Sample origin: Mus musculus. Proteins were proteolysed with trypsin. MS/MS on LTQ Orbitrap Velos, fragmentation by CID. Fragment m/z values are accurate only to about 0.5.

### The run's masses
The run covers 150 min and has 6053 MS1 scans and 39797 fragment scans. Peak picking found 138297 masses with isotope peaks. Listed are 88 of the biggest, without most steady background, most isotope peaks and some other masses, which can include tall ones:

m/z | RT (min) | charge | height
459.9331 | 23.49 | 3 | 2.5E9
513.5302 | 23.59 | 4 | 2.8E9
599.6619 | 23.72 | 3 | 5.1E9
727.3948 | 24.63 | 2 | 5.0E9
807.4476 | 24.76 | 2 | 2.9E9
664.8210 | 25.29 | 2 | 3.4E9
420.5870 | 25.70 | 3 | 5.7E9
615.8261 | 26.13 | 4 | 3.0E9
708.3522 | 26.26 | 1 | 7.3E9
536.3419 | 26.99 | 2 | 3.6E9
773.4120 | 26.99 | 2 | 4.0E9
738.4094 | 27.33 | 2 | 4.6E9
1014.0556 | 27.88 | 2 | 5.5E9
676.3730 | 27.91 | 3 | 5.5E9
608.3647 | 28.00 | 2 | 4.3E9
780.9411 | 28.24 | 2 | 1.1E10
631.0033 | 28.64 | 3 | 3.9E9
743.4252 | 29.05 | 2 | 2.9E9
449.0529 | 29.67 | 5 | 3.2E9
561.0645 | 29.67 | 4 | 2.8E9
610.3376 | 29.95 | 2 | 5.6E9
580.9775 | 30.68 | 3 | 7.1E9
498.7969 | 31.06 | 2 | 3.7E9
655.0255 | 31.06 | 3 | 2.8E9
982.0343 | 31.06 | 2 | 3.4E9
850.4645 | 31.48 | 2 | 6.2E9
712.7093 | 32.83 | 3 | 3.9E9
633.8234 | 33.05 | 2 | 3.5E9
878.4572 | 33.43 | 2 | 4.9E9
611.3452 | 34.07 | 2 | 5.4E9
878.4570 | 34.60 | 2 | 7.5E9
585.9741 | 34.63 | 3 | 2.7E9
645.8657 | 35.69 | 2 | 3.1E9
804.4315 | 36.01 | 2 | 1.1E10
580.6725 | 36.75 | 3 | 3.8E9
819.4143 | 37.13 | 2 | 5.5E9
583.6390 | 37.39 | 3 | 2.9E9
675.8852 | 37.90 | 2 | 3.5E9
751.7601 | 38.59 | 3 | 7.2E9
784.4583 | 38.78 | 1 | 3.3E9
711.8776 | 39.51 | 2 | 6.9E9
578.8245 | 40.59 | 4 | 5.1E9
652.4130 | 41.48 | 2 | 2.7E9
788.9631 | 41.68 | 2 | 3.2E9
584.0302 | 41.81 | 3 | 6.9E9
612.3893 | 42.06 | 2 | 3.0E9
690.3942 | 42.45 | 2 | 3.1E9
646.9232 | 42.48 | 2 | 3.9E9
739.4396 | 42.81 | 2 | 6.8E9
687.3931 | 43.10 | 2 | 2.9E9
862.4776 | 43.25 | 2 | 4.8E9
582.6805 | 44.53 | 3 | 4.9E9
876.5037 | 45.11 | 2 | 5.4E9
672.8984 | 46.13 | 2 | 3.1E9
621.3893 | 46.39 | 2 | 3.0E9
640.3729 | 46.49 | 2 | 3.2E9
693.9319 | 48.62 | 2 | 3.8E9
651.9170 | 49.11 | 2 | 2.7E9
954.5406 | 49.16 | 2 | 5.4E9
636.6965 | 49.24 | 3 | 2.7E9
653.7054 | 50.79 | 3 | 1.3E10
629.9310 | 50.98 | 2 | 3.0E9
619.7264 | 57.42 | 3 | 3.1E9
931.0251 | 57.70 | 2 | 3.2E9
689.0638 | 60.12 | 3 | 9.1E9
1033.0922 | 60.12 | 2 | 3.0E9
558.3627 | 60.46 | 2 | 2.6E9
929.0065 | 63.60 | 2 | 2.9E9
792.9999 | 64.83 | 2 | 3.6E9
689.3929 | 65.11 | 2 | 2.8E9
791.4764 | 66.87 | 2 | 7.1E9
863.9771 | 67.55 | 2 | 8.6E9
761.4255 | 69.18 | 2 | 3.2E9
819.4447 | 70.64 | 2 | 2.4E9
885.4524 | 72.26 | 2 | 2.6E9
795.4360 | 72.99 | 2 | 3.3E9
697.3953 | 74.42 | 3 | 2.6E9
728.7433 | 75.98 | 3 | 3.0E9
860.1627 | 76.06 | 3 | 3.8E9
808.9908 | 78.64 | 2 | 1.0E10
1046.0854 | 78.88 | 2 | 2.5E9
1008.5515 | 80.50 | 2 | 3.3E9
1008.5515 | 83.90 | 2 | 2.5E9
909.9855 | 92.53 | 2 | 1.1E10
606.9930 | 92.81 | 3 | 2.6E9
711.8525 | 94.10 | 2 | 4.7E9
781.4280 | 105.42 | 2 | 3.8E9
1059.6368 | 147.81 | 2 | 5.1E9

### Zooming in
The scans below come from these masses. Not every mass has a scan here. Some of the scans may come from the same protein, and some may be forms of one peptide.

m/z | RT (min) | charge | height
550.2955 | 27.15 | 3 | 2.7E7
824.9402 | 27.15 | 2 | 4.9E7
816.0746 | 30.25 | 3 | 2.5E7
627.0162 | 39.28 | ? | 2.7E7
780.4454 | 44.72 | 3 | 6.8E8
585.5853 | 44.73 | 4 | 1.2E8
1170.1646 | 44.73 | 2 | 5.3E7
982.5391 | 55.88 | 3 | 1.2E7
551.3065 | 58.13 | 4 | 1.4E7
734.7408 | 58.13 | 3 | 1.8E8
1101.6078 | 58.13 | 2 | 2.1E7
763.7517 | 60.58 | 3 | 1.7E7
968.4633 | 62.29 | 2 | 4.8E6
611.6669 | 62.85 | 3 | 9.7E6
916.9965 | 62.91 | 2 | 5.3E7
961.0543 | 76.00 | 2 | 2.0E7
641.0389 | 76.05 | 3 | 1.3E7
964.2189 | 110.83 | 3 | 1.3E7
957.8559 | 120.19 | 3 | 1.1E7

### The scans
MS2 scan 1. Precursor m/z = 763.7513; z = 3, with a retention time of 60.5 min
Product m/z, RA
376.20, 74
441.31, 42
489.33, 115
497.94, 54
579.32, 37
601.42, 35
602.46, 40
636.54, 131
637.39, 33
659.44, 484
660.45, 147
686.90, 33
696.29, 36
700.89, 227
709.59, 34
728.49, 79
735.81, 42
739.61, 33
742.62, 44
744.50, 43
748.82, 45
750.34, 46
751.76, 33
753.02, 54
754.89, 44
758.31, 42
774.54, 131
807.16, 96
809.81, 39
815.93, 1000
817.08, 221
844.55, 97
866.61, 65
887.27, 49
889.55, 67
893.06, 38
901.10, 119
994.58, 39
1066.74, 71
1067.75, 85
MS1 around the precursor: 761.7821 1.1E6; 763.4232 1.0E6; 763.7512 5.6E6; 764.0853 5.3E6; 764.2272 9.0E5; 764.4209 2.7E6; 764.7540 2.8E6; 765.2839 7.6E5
Labelled peaks:
376.20,y(1)
441.31,b(5)²⁺
489.33,y(2)
497.94,b(6)²⁺
579.32,b(7)²⁺
602.46,y(3)
636.54,b(8)²⁺
659.44,y(4)
660.45,y(4) isotope
700.89,b(9)²⁺
750.34,b(4)-H2O
758.31,b(10)²⁺
774.54,y(5)
807.16,b(11)-H2O²⁺
815.93,b(11)²⁺
844.55,b(12)²⁺
889.55,y(6)
901.10,b(13)²⁺
994.58,b(6)
Sequences that fit:
1. [+229.1629]-RGPC[+125.0477]IIYNEDN[+0.9840]GIIK[+229.1629] | 99%
From: Large ribosomal subunit protein uL4 (Rpl4, Q9D8E6)

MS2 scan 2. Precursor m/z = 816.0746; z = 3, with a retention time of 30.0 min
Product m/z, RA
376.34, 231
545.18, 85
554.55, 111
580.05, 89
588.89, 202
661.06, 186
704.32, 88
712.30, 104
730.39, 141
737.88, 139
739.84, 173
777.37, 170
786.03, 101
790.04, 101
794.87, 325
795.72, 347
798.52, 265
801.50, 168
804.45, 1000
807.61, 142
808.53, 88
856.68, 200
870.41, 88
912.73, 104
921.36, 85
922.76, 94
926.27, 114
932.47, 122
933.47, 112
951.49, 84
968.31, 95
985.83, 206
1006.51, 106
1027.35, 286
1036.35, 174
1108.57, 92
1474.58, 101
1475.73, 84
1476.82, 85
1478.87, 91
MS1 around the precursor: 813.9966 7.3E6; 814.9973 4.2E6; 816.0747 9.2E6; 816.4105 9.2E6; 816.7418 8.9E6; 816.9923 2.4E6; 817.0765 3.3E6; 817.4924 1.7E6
Labelled peaks: no ion series assigned
Sequences that fit: no peptide assigned

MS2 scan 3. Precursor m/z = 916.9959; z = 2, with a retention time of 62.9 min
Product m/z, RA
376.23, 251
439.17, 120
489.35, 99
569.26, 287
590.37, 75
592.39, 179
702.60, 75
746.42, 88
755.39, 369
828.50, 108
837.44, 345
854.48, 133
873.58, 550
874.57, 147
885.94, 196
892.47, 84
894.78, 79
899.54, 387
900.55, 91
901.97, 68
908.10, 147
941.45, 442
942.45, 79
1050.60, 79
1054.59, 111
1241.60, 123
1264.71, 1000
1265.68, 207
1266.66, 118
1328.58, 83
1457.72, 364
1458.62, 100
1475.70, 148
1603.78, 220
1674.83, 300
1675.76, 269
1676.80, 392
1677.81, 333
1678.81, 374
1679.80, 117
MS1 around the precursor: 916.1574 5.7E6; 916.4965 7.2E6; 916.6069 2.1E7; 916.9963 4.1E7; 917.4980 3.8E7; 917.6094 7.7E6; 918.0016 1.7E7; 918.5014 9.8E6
Labelled peaks:
376.23,y(1)
569.26,b(4)
592.39,y(3)
746.42,y(11)²⁺
755.39,y(4)
837.44,y(5)-NH3
854.48,y(5)
892.47,b(7)
908.10,p-H2O²⁺
941.45,y(6)
942.45,y(6) isotope
1050.60,a(9)
1054.59,y(7)
1241.60,b(10)
1264.71,y(9)
1265.68,y(9) isotope
1328.58,b(11)
1457.72,b(12)
1458.62,b(12) isotope
Sequences that fit:
1. [+42.0106]-AC[+125.0477]ARPLISVYSEK[+229.1629] | 99%
From: Large ribosomal subunit protein uL4 (Rpl4, Q9D8E6)

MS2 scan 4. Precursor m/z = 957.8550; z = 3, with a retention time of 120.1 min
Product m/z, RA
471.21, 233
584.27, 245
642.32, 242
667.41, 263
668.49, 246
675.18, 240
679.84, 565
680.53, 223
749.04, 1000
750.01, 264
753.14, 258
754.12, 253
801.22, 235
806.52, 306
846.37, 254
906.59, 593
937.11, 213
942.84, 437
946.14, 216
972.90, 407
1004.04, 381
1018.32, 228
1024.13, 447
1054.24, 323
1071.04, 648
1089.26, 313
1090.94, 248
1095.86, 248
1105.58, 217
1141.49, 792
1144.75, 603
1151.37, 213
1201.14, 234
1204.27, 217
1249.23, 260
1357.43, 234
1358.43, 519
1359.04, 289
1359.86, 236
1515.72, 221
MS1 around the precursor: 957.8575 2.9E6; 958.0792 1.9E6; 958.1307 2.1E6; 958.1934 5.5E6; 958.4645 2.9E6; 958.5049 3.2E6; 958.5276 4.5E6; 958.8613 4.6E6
Labelled peaks: no ion series assigned
Sequences that fit: unidentified

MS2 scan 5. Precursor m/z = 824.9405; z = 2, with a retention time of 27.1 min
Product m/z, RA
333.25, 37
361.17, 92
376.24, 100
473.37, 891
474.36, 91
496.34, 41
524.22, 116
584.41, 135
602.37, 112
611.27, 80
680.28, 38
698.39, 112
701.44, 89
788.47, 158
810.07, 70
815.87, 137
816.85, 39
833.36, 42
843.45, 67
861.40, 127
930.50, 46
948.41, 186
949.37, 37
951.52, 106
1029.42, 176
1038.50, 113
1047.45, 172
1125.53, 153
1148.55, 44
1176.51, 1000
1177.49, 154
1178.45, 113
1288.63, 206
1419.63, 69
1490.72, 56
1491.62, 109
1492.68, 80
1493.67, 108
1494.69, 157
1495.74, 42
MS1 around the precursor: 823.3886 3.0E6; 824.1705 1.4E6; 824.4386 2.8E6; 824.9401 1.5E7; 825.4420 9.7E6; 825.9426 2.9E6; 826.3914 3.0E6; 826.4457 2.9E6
Labelled peaks:
333.25,a(1)
361.17,b(1)
376.24,y(1)
473.37,y(2)
474.36,y(2) isotope
496.34,a(2)
524.22,b(2)
584.41,y(3)-H2O
602.37,y(3)
611.27,b(3)
680.28,b(4)-H2O
698.39,b(4)
701.44,y(4)
788.47,y(5)
815.87,p-H2O²⁺
833.36,a(5)
843.45,b(5)-H2O
861.40,b(5)
930.50,b(6)-H2O
948.41,b(6)
949.37,b(6) isotope
951.52,y(6)
1029.42,b(7)-H2O
1038.50,y(7)
1047.45,b(7)
1125.53,y(8)
1148.55,a(8)
1176.51,b(8)
1177.49,b(8) isotope
1288.63,y(9)
Sequences that fit:
1. [+229.1629]-MYSSYSVEPK[+229.1629] | 99%
From: Nucleoporin NDC1 (Ndc1, Q8VCB1)

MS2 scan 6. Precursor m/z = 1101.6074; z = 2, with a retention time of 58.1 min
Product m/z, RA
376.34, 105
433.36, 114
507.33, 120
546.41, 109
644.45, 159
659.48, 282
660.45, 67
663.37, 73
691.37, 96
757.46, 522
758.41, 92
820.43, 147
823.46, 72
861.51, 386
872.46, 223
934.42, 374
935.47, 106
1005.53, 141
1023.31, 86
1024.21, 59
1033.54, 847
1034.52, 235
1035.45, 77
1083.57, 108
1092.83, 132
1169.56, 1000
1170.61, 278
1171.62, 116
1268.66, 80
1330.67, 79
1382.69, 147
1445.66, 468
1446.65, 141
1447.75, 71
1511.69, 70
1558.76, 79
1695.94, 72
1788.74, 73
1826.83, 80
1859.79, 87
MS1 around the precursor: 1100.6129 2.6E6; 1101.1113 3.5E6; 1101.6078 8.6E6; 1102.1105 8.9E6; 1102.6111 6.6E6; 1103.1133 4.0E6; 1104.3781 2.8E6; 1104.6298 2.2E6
Labelled peaks:
376.34,y(1)
507.33,y(2)
644.45,y(3)
663.37,a(5)
691.37,b(5)
757.46,y(4)
758.41,y(4) isotope
820.43,b(6)
872.46,y(5)
934.42,b(7)
935.47,b(7) isotope
1005.53,a(8)
1033.54,b(8)
1034.52,b(8) isotope
1092.83,p-H2O²⁺
1169.56,y(8)
1170.61,y(8) isotope
1268.66,y(9)
1330.67,b(11)
1382.69,y(10)
1445.66,b(12)
1446.65,b(12) isotope
1511.69,y(11)
1558.76,b(13)
1695.94,b(14)
1826.83,b(15)
1859.79,y(15)
Sequences that fit:
1. [+229.1629]-LAGGYENVPTVDIHMK[+229.1629] | 99%
From: Multifunctional procollagen lysine hydroxylase and glycosyltransferase LH3 (Plod3, Q9R0E1)

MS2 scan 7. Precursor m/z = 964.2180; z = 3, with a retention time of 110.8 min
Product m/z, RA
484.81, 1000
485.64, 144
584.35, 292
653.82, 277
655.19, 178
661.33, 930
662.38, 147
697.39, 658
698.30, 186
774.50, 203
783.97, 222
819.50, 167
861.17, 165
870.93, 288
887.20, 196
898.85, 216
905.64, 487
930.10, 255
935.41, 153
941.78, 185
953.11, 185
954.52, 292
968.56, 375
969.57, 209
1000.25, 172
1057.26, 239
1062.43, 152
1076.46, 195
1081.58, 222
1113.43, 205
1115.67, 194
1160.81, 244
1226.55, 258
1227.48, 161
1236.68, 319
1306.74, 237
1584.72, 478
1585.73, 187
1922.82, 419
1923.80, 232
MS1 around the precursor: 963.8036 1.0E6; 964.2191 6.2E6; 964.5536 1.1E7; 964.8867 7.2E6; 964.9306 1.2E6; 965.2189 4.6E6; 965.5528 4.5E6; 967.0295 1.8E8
Labelled peaks:
484.81,y(7)²⁺
584.35,b(3)
653.82,y(11)²⁺
661.33,y(4)
662.38,y(4) isotope
697.39,b(4)
698.30,b(4) isotope
774.50,y(5)
783.97,b(14)-H2O²⁺
861.17,b(16)-H2O²⁺
905.64,b(17)²⁺
953.11,b(18)-H2O²⁺
954.52,y(18)-H2O²⁺
968.56,y(7)
969.57,y(7) isotope
1081.58,y(8)
1115.67,b(21)²⁺
1236.68,b(10)
1306.74,y(11)
1584.72,b(14)
1585.73,b(14) isotope
1922.82,b(18)
1923.80,b(18) isotope
Sequences that fit:
1. [+229.1629]-QILLGPNTGLSGGM[+15.9949]PGALPPLPGK[+229.1629]M | 90%
From: Mitochondrial import receptor subunit TOM22 homolog (Tomm22, Q9CPQ3)

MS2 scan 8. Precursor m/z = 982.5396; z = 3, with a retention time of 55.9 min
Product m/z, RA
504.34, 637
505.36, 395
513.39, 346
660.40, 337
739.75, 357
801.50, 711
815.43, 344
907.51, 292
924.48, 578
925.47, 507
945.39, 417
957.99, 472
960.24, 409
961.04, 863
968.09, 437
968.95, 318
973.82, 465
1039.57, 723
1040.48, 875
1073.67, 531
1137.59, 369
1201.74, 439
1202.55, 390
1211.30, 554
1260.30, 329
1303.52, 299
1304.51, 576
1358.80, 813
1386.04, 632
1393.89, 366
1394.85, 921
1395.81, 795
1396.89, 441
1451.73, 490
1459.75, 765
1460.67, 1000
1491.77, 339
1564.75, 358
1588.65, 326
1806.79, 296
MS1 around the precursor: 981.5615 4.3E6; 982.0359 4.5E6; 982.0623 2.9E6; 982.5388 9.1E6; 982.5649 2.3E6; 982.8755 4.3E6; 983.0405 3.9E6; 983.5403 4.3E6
Labelled peaks:
801.50,b(5)
815.43,b(10)²⁺
945.39,b(12)²⁺
957.99,y(13)²⁺
1137.59,y(16)²⁺ or b(15)²⁺
1201.74,b(16)²⁺
1211.30,y(17)²⁺
Sequences that fit:
1. [+229.1629]-PVVFETEK[+229.1629]LQMEQQQQLQQR | 99%
From: Mitochondrial import receptor subunit TOM22 homolog (Tomm22, Q9CPQ3)

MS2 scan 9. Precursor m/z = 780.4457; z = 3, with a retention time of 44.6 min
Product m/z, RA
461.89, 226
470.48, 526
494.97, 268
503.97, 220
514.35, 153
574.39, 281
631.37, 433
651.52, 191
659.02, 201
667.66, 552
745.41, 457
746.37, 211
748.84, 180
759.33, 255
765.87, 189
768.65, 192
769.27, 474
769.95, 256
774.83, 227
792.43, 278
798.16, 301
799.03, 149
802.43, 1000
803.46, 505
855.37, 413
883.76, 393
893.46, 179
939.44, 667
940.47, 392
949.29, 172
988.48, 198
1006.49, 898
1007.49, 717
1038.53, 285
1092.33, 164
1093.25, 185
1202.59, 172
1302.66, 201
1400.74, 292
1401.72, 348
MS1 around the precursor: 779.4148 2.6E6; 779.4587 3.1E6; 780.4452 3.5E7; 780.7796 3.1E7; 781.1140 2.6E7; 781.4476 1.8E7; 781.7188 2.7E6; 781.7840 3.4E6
Labelled peaks:
470.48,y(7)²⁺
503.97,b(7)²⁺
514.35,b(3)
574.39,y(3)
631.37,y(4)
651.52,b(10)²⁺
667.66,y(11)²⁺
745.41,y(5)
746.37,y(5) isotope
769.27,b(12)²⁺
792.43,b(5)
798.16,b(13)²⁺
802.43,y(6)
803.46,y(6) isotope
855.37,b(14)²⁺
883.76,b(15)²⁺
893.46,b(6)
939.44,y(7)
940.47,y(7) isotope
949.29,y(16)²⁺
988.48,b(7)-H2O
1006.49,b(7)
1007.49,b(7) isotope
1038.53,y(8)
1202.59,b(9)
1400.74,b(11)
Sequences that fit:
1. [+229.1629]-NVAYDTLPVVVHGNGPTK[+229.1629] | 99%
From: Multifunctional procollagen lysine hydroxylase and glycosyltransferase LH3 (Plod3, Q9R0E1)

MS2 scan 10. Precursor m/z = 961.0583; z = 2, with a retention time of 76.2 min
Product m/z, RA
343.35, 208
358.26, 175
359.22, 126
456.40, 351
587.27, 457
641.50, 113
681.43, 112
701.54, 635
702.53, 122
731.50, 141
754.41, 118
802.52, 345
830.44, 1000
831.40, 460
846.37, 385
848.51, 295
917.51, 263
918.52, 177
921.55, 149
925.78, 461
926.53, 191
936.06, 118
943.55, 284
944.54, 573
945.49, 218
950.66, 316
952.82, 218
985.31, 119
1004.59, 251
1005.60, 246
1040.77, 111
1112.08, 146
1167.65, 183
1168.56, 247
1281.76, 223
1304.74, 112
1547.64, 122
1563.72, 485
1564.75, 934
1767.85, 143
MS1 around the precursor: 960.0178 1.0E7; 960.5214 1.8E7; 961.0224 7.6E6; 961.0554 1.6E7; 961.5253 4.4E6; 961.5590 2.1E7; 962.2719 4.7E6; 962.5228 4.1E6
Labelled peaks:
358.26,b(1)
641.50,b(4)
681.43,y(9)-H2O²⁺
731.50,y(4)
754.41,b(5)
917.51,y(5) or b(6)
952.82,p-NH3²⁺
1004.59,y(6) or b(7)
1167.65,y(7)
1563.72,y(11)
Sequences that fit:
1. [+229.1629]-QPSVIYSWIQNK[+229.1629] | 90%
From: Nucleoporin NDC1 (Ndc1, Q8VCB1)

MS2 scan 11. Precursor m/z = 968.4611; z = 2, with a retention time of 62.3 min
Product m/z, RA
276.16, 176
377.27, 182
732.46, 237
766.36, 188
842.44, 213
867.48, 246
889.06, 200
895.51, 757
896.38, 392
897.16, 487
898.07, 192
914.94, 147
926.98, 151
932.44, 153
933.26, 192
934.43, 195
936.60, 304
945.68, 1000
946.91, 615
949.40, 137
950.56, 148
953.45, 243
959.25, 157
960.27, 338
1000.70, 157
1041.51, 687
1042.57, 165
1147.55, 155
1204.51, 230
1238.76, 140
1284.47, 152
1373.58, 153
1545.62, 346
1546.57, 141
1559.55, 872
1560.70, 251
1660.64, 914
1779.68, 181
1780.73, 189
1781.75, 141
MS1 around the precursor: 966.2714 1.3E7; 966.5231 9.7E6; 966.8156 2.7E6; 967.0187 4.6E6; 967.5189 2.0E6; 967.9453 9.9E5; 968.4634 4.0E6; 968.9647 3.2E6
Labelled peaks:
276.16,y(2)
377.27,b(1)
732.46,b(5)
867.48,a(6)
895.51,b(6)
896.38,b(6) isotope
959.25,p-H2O²⁺
960.27,p-NH3²⁺
1041.51,y(8)
1042.57,y(8) isotope
1204.51,y(9)
1545.62,b(11)
1546.57,b(11) isotope
1559.55,y(13)
1560.70,y(13) isotope
1660.64,b(12)
Sequences that fit:
1. [+229.1629]-FPSGNYPPC[+125.0477]LDDTR | 90%
From: Glutathione S-transferase LANCL1 (Lancl1, O89112)

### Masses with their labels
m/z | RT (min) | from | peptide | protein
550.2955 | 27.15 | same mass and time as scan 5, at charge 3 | [+229.1629]-MYSSYSVEPK[+229.1629] | Ndc1
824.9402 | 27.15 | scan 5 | [+229.1629]-MYSSYSVEPK[+229.1629] | Ndc1
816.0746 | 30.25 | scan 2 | unassigned | -
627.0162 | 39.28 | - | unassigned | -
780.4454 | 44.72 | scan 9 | [+229.1629]-NVAYDTLPVVVHGNGPTK[+229.1629] | Plod3
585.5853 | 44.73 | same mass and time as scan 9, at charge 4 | [+229.1629]-NVAYDTLPVVVHGNGPTK[+229.1629] | Plod3
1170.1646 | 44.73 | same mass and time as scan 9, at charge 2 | [+229.1629]-NVAYDTLPVVVHGNGPTK[+229.1629] | Plod3
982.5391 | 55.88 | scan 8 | [+229.1629]-PVVFETEK[+229.1629]LQMEQQQQLQQR | Tomm22
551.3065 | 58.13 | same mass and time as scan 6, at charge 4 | [+229.1629]-LAGGYENVPTVDIHMK[+229.1629] | Plod3
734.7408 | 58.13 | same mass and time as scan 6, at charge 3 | [+229.1629]-LAGGYENVPTVDIHMK[+229.1629] | Plod3
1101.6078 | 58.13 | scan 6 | [+229.1629]-LAGGYENVPTVDIHMK[+229.1629] | Plod3
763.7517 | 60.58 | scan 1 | [+229.1629]-RGPC[+125.0477]IIYNEDN[+0.9840]GIIK[+229.1629] | Rpl4
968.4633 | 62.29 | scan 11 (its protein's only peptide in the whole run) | [+229.1629]-FPSGNYPPC[+125.0477]LDDTR | Lancl1 (rests on one peptide)
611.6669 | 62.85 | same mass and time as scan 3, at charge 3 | [+42.0106]-AC[+125.0477]ARPLISVYSEK[+229.1629] | Rpl4
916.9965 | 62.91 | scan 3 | [+42.0106]-AC[+125.0477]ARPLISVYSEK[+229.1629] | Rpl4
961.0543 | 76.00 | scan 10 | [+229.1629]-QPSVIYSWIQNK[+229.1629] | Ndc1
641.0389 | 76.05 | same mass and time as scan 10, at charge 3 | [+229.1629]-QPSVIYSWIQNK[+229.1629] | Ndc1
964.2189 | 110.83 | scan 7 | [+229.1629]-QILLGPNTGLSGGM[+15.9949]PGALPPLPGK[+229.1629]M | Tomm22
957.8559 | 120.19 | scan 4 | unassigned | -

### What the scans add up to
- Scans 1 and 3: 2 peptides of Large ribosomal subunit protein uL4 (Rpl4, Q9D8E6). These scans cover residues 2-14 and 205-219 of its 419 residues.
- Scans 5 and 10: 2 peptides of Nucleoporin NDC1 (Ndc1, Q8VCB1). These scans cover residues 394-403 and 513-524 of its 673 residues.
- Scans 6 and 9: 2 peptides of Multifunctional procollagen lysine hydroxylase and glycosyltransferase LH3 (Plod3, Q9R0E1). These scans cover residues 245-262 and 603-618 of its 741 residues.
- Scans 7 and 8: 2 peptides of Mitochondrial import receptor subunit TOM22 homolog (Tomm22, Q9CPQ3). These scans cover residues 98-142 of its 142 residues.